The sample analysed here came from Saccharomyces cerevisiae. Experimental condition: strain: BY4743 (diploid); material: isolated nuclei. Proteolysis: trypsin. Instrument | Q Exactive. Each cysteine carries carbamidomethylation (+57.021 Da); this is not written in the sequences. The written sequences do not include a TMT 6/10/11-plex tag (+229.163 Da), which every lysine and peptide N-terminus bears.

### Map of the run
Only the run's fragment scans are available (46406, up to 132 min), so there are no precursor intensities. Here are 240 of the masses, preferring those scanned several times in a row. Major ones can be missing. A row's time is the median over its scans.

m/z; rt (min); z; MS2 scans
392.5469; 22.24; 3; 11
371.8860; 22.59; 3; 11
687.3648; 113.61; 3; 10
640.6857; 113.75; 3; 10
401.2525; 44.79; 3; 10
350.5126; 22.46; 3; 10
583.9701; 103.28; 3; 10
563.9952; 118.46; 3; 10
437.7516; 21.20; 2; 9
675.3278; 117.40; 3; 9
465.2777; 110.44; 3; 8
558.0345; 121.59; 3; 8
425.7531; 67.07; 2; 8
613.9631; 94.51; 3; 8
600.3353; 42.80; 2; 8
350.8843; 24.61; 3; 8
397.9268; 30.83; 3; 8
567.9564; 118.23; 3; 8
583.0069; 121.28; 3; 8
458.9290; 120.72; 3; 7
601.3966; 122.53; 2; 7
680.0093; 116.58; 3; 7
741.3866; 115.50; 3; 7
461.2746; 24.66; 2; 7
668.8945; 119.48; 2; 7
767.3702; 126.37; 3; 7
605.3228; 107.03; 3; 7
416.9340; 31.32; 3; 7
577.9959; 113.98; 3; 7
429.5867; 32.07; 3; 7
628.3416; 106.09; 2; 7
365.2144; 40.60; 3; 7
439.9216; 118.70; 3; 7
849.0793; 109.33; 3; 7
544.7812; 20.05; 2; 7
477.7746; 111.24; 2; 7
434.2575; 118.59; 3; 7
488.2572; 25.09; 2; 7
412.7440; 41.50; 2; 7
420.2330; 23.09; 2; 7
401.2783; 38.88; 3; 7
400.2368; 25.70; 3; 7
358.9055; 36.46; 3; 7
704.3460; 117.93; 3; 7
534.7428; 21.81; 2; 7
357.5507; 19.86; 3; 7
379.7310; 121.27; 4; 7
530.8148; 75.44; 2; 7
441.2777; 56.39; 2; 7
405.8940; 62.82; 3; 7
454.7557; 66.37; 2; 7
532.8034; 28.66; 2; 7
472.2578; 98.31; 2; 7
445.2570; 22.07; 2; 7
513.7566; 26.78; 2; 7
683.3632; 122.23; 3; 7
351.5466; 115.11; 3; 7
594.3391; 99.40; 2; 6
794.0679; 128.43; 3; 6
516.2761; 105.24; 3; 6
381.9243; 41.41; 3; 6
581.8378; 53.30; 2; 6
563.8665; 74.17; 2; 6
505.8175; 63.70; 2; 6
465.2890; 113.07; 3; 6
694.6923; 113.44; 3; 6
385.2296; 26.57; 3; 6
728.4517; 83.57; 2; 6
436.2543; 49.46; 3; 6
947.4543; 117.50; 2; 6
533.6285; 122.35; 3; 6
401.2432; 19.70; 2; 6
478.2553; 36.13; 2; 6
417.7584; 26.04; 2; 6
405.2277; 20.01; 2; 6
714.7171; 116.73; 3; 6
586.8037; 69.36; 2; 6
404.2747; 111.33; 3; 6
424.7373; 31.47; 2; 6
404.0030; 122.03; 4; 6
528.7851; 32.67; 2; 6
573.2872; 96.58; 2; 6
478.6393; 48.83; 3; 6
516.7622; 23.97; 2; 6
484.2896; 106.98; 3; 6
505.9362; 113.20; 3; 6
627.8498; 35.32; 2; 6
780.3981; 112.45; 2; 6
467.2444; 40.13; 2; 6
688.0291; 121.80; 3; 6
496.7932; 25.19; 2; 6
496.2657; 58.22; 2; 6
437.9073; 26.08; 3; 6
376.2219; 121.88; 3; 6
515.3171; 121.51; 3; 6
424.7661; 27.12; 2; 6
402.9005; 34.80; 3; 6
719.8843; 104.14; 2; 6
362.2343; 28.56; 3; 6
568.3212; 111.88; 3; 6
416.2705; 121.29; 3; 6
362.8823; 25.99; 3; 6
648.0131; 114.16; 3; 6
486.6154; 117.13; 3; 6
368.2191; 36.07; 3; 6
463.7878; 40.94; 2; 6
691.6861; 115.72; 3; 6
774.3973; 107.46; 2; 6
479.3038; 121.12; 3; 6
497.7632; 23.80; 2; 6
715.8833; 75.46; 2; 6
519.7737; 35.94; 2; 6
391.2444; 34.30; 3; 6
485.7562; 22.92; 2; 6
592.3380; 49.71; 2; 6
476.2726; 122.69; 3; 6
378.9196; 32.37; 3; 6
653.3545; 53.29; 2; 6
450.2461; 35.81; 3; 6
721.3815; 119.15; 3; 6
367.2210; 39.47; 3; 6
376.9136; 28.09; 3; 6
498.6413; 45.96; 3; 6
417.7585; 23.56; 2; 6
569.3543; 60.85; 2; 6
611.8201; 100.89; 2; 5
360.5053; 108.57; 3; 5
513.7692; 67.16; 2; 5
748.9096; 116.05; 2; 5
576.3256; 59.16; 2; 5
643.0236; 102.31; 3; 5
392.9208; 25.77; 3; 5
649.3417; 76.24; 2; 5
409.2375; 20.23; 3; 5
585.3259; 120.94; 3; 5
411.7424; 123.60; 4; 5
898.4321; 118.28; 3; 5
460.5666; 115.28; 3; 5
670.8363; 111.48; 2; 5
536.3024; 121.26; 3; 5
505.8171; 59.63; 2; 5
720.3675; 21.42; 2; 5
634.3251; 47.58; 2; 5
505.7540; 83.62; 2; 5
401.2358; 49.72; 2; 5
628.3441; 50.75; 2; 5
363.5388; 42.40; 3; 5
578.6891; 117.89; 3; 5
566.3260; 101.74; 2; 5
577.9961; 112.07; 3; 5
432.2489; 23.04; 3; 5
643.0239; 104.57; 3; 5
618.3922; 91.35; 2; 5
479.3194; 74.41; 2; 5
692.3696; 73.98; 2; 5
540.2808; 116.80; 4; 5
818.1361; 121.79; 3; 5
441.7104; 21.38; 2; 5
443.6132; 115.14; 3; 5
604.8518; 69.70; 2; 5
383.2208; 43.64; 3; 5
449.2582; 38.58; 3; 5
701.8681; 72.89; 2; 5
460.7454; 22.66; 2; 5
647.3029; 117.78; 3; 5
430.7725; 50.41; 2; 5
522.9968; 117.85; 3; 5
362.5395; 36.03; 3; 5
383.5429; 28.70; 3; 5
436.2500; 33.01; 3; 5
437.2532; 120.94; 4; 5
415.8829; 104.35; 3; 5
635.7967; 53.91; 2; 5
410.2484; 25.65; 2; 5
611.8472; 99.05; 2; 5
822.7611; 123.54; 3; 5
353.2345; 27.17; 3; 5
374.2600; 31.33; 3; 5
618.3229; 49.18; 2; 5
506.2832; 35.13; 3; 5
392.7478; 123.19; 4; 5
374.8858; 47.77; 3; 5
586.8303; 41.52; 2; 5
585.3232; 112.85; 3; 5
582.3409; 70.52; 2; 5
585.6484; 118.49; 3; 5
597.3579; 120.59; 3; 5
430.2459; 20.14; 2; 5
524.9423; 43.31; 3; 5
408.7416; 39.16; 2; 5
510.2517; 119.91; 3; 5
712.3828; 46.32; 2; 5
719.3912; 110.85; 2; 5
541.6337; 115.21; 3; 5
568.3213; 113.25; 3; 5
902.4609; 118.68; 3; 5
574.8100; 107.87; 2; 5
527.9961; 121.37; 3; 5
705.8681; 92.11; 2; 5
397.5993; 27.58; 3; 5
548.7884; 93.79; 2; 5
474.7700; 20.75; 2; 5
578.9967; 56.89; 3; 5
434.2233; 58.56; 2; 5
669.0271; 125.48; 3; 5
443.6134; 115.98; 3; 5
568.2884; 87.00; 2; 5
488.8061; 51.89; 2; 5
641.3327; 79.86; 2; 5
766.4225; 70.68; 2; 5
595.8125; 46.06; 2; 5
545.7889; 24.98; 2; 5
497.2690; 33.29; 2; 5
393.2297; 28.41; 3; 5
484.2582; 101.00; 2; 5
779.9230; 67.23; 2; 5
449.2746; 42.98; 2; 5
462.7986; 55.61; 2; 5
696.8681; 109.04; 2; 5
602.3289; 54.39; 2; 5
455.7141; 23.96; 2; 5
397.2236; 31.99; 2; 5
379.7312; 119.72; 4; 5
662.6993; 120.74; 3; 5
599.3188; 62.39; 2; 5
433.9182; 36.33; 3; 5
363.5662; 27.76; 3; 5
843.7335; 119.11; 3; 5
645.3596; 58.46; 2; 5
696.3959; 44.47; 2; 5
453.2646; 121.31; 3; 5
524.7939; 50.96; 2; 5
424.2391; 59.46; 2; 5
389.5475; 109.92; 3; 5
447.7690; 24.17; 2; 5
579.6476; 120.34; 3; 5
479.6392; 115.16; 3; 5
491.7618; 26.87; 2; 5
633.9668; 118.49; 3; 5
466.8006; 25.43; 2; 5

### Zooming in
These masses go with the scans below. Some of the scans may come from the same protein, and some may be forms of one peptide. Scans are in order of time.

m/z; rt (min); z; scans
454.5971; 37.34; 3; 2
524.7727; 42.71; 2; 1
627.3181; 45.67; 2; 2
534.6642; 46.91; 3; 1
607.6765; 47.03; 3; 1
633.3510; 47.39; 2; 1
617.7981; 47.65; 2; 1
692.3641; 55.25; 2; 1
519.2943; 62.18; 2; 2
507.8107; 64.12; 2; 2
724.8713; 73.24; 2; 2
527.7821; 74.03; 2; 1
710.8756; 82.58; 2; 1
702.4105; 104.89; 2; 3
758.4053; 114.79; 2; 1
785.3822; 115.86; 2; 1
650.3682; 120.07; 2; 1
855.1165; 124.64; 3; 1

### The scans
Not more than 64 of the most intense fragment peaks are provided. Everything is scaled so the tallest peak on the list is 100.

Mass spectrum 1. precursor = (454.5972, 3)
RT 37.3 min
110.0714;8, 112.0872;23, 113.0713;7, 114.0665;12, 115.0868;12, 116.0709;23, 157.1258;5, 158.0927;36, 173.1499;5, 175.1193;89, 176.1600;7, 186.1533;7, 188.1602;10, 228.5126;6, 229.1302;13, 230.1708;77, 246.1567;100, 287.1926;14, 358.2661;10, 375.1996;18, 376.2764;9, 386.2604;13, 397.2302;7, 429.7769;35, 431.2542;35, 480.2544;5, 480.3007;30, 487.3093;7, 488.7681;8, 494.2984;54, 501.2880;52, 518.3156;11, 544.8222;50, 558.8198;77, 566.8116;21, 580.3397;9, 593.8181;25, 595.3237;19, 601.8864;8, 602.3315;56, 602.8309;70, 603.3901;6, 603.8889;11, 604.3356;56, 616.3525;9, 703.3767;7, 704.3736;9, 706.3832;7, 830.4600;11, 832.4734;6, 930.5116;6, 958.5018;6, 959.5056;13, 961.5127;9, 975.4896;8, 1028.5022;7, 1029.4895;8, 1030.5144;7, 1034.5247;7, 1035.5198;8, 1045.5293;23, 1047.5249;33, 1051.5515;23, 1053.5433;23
Shortlist:
* GVDKEEAR - confident
Assignments:
112.09  imm. R-NH3
158.09  y1-NH3
175.12  y1
229.13  y2-NH3
230.17  cleaved tag
246.16  y2
287.19  b1
358.27  a2
375.20  y3
386.26  b2
429.78  b4++
431.25  y5++
480.25  y6-NH3++
487.31  internal KE
488.77  y6++
494.30  b5++
501.29  b3
558.82  b6++
602.33  internal DKE
616.35  internal KEE
959.51  y6-NH3

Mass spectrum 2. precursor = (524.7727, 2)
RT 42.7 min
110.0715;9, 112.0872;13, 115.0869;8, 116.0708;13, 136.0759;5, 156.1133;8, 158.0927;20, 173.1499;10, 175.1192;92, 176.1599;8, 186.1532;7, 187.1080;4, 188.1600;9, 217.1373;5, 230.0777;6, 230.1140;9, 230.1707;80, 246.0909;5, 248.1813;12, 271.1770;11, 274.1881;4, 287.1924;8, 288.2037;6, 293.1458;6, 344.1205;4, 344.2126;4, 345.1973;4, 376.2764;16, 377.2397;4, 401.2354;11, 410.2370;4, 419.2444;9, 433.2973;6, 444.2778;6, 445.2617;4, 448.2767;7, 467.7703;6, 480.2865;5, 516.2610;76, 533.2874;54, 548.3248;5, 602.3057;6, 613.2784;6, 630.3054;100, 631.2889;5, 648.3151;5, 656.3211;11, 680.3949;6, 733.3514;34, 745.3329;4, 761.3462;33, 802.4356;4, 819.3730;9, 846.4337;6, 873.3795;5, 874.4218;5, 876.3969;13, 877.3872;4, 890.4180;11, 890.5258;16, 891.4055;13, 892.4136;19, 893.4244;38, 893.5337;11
Shortlist:
* GNDNMLR - confident
Assignments:
112.09  imm. R-NH3
158.09  y1-NH3
175.12  y1
230.08  internal ND
230.17  cleaved tag
246.09  internal NM
271.18  y2-NH3
287.19  b1
288.20  y2
344.12  internal NDN
401.24  b2
419.24  y3
516.26  b3
533.29  y4
613.28  b4-NH3
630.31  b4
631.29  y5-NH3
648.32  y5
733.35  a5
745.33  y6-NH3
761.35  b5

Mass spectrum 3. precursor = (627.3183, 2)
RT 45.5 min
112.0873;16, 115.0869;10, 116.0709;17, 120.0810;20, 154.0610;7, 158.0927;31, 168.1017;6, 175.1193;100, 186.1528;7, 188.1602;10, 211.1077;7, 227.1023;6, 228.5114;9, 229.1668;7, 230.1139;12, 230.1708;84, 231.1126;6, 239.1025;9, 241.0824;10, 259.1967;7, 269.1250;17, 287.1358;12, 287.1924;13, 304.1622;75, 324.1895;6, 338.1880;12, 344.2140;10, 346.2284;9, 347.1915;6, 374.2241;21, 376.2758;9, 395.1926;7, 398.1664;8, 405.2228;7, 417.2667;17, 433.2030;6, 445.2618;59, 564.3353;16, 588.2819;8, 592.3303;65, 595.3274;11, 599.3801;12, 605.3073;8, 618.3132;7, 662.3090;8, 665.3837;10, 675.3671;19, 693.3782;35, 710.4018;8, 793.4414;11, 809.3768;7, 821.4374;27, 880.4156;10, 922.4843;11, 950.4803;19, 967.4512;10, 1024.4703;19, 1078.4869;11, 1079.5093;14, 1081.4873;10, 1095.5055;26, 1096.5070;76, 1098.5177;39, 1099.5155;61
Shortlist:
* GSAFTQEER - confident
Assignments:
112.09  imm. R-NH3
120.08  imm. F
158.09  y1-NH3
175.12  y1
230.11  internal TQ
230.17  cleaved tag
259.20  a1
287.14  y2-NH3
287.19  b1
304.16  y2
346.23  a2
374.22  b2
417.27  a3
433.20  y3
445.26  b3
564.34  a4
592.33  b4
618.31  prec-H2O++
662.31  y5
665.38  a5
675.37  b5-H2O
693.38  b5
793.44  a6
809.38  y6
821.44  b6
880.42  y7
922.48  a7
950.48  b7
967.45  y8

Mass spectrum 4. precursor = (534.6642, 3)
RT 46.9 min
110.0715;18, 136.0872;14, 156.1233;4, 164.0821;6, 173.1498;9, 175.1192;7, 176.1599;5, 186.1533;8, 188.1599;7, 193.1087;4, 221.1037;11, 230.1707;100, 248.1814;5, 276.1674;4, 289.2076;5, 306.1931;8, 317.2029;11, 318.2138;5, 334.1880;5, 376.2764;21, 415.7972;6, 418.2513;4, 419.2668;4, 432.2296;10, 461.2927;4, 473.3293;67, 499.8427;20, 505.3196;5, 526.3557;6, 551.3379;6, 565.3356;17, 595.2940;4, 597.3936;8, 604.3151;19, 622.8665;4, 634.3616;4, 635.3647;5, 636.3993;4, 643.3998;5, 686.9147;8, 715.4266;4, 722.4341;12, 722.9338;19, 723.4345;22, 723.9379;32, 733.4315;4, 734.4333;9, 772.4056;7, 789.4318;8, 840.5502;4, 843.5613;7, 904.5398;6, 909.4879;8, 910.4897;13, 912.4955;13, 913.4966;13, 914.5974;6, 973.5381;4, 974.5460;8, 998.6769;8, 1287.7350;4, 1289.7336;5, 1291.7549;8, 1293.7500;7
Shortlist:
* STDAPAKPK - confident
Assignments:
230.17  cleaved tag
289.21  a1
317.20  b1
376.28  y1
415.80  y3++
418.25  b2
473.33  y2
499.84  y5++
526.36  internal PAK
565.34  b7++
597.39  internal APAK
604.32  b4
643.40  y8++
772.41  b6
998.68  y5

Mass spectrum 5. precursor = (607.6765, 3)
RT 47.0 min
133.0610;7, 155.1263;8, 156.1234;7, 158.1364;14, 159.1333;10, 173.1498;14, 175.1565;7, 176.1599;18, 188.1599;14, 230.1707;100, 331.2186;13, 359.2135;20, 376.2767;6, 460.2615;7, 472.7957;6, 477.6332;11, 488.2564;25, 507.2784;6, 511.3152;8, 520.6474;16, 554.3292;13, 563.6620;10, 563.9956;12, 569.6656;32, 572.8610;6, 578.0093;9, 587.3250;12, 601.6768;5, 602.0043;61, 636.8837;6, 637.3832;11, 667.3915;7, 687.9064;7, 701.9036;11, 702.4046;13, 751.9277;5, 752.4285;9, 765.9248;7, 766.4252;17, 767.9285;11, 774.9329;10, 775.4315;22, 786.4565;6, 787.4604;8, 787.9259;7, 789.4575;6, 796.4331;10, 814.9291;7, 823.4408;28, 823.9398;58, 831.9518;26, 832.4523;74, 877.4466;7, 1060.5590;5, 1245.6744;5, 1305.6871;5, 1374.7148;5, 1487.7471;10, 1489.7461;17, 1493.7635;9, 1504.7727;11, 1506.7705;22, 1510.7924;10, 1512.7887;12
Shortlist:
* EEVKKEEEN - tentative
Assignments:
133.06  y1
230.17  cleaved tag
331.22  a1
359.21  b1
460.26  a2
472.80  b4++
488.26  b2
587.33  b3
601.68  prec-H2O+++
602.00  prec-NH3+++
667.39  y7++
877.45  y5

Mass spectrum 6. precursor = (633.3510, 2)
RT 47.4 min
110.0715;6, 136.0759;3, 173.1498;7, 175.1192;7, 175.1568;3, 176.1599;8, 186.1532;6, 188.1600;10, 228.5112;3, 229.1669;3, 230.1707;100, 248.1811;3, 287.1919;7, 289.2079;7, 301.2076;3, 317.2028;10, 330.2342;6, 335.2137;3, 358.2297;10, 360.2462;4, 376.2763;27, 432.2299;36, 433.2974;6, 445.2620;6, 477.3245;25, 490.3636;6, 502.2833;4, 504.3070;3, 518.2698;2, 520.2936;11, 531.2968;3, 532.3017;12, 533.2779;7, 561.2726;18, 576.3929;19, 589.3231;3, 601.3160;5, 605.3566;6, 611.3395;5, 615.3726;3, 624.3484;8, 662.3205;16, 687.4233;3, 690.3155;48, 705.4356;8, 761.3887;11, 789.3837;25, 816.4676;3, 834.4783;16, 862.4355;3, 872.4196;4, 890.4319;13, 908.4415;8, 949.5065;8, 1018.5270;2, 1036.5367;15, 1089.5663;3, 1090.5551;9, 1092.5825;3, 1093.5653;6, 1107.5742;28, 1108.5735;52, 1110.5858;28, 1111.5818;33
Shortlist:
* SDEEVTK - confident
Assignments:
230.17  cleaved tag
289.21  a1
317.20  b1
376.28  y1
432.23  b2
477.32  y2
533.28  a3
561.27  b3
576.39  y3
624.35  prec-H2O++
662.32  a4
687.42  y4-H2O
690.32  b4
705.44  y4
761.39  a5
789.38  b5
816.47  y5-H2O
834.48  y5
862.44  a6
872.42  b6-H2O
890.43  b6
949.51  y6

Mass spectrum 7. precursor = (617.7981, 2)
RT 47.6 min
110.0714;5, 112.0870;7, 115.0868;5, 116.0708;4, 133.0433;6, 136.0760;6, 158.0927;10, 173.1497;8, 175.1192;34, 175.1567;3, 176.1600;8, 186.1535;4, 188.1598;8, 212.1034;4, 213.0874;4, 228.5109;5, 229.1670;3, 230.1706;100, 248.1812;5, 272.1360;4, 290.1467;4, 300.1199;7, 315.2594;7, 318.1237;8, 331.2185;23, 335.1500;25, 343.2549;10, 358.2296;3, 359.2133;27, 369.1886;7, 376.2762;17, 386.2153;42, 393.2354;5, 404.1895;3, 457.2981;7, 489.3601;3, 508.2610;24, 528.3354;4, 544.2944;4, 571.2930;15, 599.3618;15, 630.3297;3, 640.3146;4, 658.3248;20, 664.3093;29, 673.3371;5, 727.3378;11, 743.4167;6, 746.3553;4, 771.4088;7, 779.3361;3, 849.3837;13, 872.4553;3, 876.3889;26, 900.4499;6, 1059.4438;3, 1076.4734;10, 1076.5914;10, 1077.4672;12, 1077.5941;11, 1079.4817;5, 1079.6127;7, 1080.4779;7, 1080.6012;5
Shortlist:
* EPDSIECR - confident
Assignments:
112.09  imm. R-NH3
133.04  imm. C(cam)
158.09  y1-NH3
175.12  y1
230.17  cleaved tag
300.12  internal PDS
318.12  y2-NH3
331.22  a1
335.15  y2
359.21  b1
571.29  b3
630.33  a4
640.31  b4-H2O
658.32  b4
664.31  y5
743.42  a5
771.41  b5
779.34  y6
872.46  a6
876.39  y7
900.45  b6

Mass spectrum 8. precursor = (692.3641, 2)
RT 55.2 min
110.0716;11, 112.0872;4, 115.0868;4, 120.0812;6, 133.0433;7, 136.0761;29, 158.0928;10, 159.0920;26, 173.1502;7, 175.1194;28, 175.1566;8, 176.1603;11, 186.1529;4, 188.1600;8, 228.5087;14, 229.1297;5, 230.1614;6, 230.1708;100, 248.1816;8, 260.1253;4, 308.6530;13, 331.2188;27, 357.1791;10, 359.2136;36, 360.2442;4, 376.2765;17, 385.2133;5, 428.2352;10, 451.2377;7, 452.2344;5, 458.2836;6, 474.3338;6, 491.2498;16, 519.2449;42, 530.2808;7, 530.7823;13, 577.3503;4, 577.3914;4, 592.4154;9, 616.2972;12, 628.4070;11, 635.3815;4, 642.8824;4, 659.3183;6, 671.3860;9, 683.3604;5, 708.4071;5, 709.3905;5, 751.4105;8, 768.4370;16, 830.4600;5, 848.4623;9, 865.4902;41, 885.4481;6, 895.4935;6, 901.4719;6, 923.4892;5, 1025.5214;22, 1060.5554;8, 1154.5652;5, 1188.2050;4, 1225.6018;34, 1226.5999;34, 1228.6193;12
Shortlist:
* ECPPPLTNAR - confident
Assignments:
112.09  imm. R-NH3
133.04  imm. C(cam)
158.09  y1-NH3
175.12  y1
229.13  y2-NH3
230.17  cleaved tag
331.22  a1
359.21  b1
491.25  a2
519.24  b2
616.30  b3
671.39  y6
683.36  prec-H2O++
751.41  y7-NH3
768.44  y7
848.46  y8-NH3
865.49  y8
895.49  a6
923.49  b6
1025.52  y9

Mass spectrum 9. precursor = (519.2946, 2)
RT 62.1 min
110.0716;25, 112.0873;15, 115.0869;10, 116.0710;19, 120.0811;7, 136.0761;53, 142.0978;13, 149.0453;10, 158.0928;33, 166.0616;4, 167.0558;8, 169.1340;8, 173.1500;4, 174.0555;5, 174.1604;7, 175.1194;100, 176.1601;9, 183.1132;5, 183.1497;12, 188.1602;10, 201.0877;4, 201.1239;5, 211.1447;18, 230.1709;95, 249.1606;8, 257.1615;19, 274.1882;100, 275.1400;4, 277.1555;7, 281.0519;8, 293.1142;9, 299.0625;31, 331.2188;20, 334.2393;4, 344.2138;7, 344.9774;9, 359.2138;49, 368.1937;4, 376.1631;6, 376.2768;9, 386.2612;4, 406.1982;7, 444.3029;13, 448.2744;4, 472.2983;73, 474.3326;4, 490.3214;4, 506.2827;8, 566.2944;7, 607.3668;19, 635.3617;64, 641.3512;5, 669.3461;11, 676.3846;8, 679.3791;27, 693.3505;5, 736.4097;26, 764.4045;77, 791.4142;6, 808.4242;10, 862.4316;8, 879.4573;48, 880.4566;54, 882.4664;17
Shortlist: unidentified

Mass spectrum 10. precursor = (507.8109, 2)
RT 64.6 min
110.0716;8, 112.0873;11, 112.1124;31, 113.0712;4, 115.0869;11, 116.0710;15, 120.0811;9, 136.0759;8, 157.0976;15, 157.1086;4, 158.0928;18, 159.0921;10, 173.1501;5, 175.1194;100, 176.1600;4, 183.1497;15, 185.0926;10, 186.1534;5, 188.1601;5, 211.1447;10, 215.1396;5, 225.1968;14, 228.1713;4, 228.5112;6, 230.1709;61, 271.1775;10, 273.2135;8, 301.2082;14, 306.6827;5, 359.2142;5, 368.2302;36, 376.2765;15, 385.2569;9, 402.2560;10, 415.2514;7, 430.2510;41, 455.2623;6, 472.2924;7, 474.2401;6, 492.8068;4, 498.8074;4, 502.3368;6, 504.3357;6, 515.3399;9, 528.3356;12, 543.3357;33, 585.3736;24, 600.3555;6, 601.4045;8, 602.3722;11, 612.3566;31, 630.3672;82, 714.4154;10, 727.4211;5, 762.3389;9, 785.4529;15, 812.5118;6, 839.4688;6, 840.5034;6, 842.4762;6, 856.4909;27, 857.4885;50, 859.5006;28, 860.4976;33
Shortlist:
* AELSPLR - confident
Assignments:
112.09  imm. R-NH3
157.10  internal SP-CO
157.11  y1-H2O
158.09  y1-NH3
175.12  y1
183.15  internal PL-CO
185.09  internal SP
211.14  internal PL
230.17  cleaved tag
271.18  y2-NH3
273.21  a1
301.21  b1
368.23  y3-NH3
385.26  y3
402.26  a2
430.25  b2
455.26  y4-NH3
472.29  y4
498.81  prec-H2O++
515.34  a3
543.34  b3
585.37  y5
602.37  a4
612.36  b4-H2O
630.37  b4
714.42  y6
727.42  b5
812.51  a6
840.50  b6

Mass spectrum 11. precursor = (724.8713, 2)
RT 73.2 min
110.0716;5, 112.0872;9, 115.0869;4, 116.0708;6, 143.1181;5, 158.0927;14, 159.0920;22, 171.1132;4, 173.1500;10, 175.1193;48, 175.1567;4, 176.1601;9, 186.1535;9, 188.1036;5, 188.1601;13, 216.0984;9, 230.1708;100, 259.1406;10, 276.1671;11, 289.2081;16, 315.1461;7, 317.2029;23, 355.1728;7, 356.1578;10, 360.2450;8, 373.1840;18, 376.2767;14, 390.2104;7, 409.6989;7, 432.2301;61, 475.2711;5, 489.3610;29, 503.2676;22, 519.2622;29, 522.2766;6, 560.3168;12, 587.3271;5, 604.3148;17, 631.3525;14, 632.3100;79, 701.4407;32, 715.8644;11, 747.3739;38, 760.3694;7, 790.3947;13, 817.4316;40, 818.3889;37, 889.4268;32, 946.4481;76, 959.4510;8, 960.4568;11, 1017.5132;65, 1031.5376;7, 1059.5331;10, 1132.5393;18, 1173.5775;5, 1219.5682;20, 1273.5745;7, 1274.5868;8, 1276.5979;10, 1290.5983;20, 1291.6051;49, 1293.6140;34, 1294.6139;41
Shortlist:
* SDAEWAGINTR - confident
Assignments:
112.09  imm. R-NH3
143.12  internal GI-CO
158.09  y1-NH3
159.09  imm. W
171.11  internal GI
175.12  y1
188.10  internal NT-CO
216.10  internal NT
230.17  cleaved tag
259.14  y2-NH3
276.17  y2
289.21  a1
315.15  internal WAG
317.20  b1
373.18  y3-NH3
390.21  y3
432.23  b2
475.27  a3
503.27  b3
560.32  y5
604.31  a4
631.35  y6
632.31  b4
715.86  prec-H2O++
790.39  a5
817.43  y7
818.39  b5
889.43  b6
946.45  b7
1017.51  y9
1031.54  a8
1059.53  b8
1132.54  y10
1173.58  b9

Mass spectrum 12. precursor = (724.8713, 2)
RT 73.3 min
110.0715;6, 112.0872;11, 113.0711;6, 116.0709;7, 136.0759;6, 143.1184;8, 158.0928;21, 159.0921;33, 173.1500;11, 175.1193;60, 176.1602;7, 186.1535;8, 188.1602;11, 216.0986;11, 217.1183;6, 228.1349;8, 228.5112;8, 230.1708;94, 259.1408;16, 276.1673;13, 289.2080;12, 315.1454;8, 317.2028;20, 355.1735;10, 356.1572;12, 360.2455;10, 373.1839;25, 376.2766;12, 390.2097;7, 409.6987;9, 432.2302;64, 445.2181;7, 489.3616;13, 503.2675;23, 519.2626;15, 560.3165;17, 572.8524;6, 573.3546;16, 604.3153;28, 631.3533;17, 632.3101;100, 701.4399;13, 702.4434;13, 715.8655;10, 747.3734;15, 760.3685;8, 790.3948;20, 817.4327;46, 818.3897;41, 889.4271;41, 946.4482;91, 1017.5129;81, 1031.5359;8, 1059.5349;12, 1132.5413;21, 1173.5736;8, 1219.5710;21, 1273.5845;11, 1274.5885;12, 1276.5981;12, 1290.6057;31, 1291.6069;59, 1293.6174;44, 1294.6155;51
Same precursor as scan 11 and at about the same time. The peaks in common include that scan's y1, y2, y3, y5, y6, y7, y9 and y10.
Shortlist:
* SDAEWAGINTR - confident
Assignments:
112.09  imm. R-NH3
158.09  y1-NH3
159.09  imm. W
175.12  y1
216.10  internal NT
228.13  internal IN
230.17  cleaved tag
259.14  y2-NH3
276.17  y2
289.21  a1
315.15  internal WAG
317.20  b1
373.18  y3-NH3
390.21  y3
432.23  b2
503.27  b3
560.32  y5
604.32  a4
631.35  y6
632.31  b4
715.87  prec-H2O++
790.39  a5
817.43  y7
818.39  b5
889.43  b6
946.45  b7
1017.51  y9
1031.54  a8
1059.53  b8
1132.54  y10
1173.57  b9

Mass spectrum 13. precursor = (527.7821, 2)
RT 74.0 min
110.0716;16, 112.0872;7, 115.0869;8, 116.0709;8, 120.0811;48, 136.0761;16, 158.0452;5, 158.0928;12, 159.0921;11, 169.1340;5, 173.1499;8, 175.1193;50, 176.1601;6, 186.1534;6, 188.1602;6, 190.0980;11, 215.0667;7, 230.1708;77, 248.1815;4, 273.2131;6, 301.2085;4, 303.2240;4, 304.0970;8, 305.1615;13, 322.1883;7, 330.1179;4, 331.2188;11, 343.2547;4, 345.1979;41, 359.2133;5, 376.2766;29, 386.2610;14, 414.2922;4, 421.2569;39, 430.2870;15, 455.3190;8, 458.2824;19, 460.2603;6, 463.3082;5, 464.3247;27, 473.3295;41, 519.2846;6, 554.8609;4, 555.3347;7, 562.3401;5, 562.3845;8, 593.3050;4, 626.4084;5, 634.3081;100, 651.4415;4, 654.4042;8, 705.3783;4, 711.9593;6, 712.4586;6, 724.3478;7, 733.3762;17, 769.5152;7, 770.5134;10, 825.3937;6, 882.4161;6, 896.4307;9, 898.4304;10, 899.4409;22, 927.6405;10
Shortlist:
* TMGDVFR - confident
Assignments:
112.09  imm. R-NH3
120.08  imm. F
158.09  y1-NH3
175.12  y1
230.17  cleaved tag
303.22  a1
304.10  internal MGD
305.16  y2-NH3
322.19  y2
331.22  b1
421.26  y3
519.28  b3
593.31  y5
634.31  b4
705.38  a5
724.35  y6
733.38  b5

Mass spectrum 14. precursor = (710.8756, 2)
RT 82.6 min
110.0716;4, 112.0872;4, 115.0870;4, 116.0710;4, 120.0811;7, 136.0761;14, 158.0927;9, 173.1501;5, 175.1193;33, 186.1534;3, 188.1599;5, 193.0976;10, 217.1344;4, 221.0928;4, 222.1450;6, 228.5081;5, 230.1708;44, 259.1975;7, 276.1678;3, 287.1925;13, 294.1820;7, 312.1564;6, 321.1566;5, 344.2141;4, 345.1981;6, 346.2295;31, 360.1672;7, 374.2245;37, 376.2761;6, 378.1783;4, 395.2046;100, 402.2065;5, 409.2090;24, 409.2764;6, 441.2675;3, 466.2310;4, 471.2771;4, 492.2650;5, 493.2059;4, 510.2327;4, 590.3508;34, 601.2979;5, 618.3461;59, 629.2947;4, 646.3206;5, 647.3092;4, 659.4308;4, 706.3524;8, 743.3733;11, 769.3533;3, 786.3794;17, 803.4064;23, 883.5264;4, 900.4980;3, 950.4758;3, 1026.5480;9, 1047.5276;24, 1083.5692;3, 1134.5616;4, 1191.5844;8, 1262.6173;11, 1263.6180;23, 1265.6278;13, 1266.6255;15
Shortlist:
* GSPFPPVDGYR - confident
Assignments:
112.09  imm. R-NH3
120.08  imm. F
136.08  imm. Y
158.09  y1-NH3
175.12  y1
193.10  internal GY-CO
221.09  internal GY
230.17  cleaved tag
259.20  a1
287.19  b1
294.18  internal PPV
312.16  internal PVD
321.16  y2-NH3
346.23  a2
374.22  b2
378.18  y3-NH3
395.20  y3
402.21  y7++
409.21  internal PPVD
466.23  internal PPVDG
471.28  b3
493.21  y4-NH3
510.23  y4
590.35  a4
618.35  b4
629.29  internal PPVDGY
706.35  y6
786.38  y7-NH3
803.41  y7
950.48  y8
1026.55  b8
1047.53  y9
1083.57  b9
1134.56  y10

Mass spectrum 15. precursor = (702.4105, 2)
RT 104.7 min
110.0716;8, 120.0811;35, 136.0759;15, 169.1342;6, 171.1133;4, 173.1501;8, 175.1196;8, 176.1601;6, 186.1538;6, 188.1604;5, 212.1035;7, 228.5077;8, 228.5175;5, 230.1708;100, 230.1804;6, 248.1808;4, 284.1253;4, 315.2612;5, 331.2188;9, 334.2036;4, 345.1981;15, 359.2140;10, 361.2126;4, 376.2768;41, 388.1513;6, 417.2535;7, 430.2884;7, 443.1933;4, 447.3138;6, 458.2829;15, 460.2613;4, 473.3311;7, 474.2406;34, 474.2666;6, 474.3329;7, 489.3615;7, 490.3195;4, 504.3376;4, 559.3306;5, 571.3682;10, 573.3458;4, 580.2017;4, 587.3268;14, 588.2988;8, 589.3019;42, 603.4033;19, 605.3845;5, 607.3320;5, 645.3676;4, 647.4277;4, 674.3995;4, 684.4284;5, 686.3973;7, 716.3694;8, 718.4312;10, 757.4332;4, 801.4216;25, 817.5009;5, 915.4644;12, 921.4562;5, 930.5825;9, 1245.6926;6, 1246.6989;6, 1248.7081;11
Shortlist:
* EDLVDNLK - confident
Assignments:
230.17  cleaved tag
331.22  a1
359.21  b1
376.28  y1
474.24  b2
489.36  y2
559.33  a3
587.33  b3
603.40  y3
686.40  b4
718.43  y4
801.42  b5
817.50  y5
915.46  b6
930.58  y6

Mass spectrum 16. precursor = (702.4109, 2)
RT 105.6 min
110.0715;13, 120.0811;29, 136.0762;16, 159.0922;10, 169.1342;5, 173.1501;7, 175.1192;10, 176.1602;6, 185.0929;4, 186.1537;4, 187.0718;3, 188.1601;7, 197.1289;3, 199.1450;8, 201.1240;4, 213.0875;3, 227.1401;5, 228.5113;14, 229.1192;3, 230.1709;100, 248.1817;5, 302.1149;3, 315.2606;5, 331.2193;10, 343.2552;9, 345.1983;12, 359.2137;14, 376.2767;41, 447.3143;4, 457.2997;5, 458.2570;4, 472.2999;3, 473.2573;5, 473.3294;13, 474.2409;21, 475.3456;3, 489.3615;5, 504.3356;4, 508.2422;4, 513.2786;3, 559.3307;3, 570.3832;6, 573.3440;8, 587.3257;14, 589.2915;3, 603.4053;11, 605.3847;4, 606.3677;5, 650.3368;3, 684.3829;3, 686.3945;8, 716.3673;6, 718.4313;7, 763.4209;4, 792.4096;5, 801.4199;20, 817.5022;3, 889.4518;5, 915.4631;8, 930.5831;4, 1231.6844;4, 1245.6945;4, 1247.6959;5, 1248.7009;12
Same precursor as scan 15. Shared peaks include scan 15's b5, b6, y1, y2, y3, y4, y5 and y6.
Shortlist:
* EDLVDNLK - confident
Assignments:
230.17  cleaved tag
331.22  a1
359.21  b1
376.28  y1
474.24  b2
489.36  y2
559.33  a3
587.33  b3
603.41  y3
686.39  b4
718.43  y4
801.42  b5
817.50  y5
915.46  b6
930.58  y6

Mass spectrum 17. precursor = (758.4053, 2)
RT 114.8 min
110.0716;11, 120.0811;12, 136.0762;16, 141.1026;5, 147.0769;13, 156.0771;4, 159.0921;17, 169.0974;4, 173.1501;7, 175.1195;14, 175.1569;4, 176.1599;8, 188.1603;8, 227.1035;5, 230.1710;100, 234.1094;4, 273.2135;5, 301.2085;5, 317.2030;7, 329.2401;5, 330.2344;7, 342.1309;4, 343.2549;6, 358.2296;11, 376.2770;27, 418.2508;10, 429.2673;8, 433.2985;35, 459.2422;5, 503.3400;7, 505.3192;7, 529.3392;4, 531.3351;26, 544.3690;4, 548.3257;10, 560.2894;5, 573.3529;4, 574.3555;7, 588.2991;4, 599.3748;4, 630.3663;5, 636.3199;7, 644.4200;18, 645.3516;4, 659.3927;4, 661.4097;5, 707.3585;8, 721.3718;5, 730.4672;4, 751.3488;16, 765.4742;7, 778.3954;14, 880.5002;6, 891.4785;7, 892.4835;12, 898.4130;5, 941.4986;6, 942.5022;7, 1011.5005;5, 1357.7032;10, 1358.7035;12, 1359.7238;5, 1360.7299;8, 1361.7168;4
Shortlist:
* QYDDFLEK - confident
Assignments:
120.08  imm. F
136.08  imm. Y
230.17  cleaved tag
330.23  a1
358.23  b1
376.28  y1
505.32  y2
636.32  b3
751.35  b4
765.47  y4
880.50  y5
898.41  b5
1011.50  b6

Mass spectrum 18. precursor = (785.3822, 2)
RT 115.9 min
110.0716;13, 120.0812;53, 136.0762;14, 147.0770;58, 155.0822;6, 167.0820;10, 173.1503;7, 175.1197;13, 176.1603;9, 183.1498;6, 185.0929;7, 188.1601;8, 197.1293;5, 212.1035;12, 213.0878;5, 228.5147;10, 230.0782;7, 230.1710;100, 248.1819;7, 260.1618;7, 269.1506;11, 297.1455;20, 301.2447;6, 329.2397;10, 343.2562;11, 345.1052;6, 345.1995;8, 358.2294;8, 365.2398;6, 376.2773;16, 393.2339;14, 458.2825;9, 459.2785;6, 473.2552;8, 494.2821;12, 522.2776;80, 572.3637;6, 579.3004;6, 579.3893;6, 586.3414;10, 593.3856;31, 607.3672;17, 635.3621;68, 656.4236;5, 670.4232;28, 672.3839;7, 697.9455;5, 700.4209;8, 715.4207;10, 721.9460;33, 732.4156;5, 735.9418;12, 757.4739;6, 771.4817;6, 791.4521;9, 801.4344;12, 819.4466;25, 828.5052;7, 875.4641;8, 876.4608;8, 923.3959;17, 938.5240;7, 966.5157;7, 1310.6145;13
Shortlist:
* YELPSFNDDIQ - confident
Assignments:
120.08  imm. F
136.08  imm. Y
147.08  y1
167.08  internal PS-H2O
185.09  internal PS
230.08  internal ND
230.17  cleaved tag
260.16  y2
345.11  internal NDD
365.24  a1
393.23  b1
494.28  a2
522.28  b2
607.37  a3
635.36  b3
732.42  b4
791.45  a5
801.43  b5-H2O
819.45  b5
938.52  a6
966.52  b6
1310.61  b9

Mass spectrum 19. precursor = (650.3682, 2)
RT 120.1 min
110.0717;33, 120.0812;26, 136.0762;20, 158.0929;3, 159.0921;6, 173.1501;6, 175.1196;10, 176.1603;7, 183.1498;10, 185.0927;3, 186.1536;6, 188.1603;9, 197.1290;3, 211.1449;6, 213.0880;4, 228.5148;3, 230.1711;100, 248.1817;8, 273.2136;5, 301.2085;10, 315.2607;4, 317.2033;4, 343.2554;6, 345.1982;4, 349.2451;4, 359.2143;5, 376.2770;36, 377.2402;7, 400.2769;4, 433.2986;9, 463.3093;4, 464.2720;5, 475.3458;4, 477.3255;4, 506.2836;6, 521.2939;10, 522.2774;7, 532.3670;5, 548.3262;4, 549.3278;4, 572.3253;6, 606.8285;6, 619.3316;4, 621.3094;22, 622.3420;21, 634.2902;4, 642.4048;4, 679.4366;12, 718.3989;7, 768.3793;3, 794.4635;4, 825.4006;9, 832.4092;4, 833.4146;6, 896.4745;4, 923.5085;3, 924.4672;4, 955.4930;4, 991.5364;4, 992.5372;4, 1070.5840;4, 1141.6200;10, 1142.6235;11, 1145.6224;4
Shortlist:
* FEDFGVK - confident
Assignments:
120.08  imm. F
230.17  cleaved tag
349.25  a1
376.28  y1
377.24  b1
475.35  y2
506.28  b2
532.37  y3
621.31  b3
679.44  y4
768.38  b4
794.46  y5
825.40  b5
896.47  a6
923.51  y6
924.47  b6

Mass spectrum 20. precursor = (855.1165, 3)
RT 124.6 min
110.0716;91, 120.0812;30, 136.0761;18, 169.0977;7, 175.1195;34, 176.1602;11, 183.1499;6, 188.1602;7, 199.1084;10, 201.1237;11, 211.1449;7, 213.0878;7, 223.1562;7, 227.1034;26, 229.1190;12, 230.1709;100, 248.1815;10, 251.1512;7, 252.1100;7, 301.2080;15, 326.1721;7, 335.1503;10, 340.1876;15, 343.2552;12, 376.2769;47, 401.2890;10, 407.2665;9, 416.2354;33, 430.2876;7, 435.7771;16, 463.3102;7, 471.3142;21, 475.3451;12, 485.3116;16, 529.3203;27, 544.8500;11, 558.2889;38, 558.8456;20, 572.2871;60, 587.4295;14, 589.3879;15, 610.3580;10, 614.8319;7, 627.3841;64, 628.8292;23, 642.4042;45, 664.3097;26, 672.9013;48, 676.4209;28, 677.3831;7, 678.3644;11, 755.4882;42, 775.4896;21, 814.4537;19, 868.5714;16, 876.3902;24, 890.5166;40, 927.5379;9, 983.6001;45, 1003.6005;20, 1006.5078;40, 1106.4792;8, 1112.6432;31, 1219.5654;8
Compared with scan 7, this peptide measures about 1328.75 Da heavier. Shared peaks include scan 7's y1, y2, y5 and y7.
Shortlist:
* KPEGVFLDITEPDSIECR - confident
Assignments:
120.08  imm. F
175.12  y1
230.17  cleaved tag
335.15  y2
407.27  b3++
435.78  b4++
485.31  b5++
558.85  b6++
587.43  b1
664.31  y5
672.90  b8++
876.39  y7
1106.48  y9
1219.57  y10

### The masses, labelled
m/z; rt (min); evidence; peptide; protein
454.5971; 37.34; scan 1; GVDKEEAR; MAE1
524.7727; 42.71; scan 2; GNDNMLR; MDM38
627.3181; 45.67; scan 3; GSAFTQEER; MAE1
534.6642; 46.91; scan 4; STDAPAKPK; MDM38
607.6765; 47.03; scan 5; EEVKKEEEN (uncertain); KRS1, if the peptide is right
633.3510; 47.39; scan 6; SDEEVTK; MAE1
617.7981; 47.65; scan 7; EPDSIECR; MAE1
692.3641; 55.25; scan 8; ECPPPLTNAR; KRS1
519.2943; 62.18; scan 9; unknown; -
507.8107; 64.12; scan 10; AELSPLR; MAE1
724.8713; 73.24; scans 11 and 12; SDAEWAGINTR; MAE1
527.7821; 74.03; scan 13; TMGDVFR; MDM38
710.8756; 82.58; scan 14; GSPFPPVDGYR; MAE1
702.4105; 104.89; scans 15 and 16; EDLVDNLK; MDM38
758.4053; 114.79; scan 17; QYDDFLEK; MAE1
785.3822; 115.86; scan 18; YELPSFNDDIQ; MAE1
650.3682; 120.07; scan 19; FEDFGVK; MAE1
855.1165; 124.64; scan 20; KPEGVFLDITEPDSIECR; MAE1

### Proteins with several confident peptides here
- Scans 1, 3, 6, 7, 10, 11, 12, 14, 17, 18, 19 and 20: 11 peptides of NAD-dependent malic enzyme, mitochondrial (MAE1, P36013). These scans cover residues 61-67, 112-120, 204-221, 306-313, 329-335, 346-356, 406-413, 443-453, 524-534 and 572-578 of its 669 residues.
- Scans 2, 4, 13, 15 and 16: 4 peptides of Mitochondrial distribution and morphology protein 38 (MDM38, Q08179). These scans cover residues 72-80, 132-138, 275-281 and 328-335 of its 573 residues.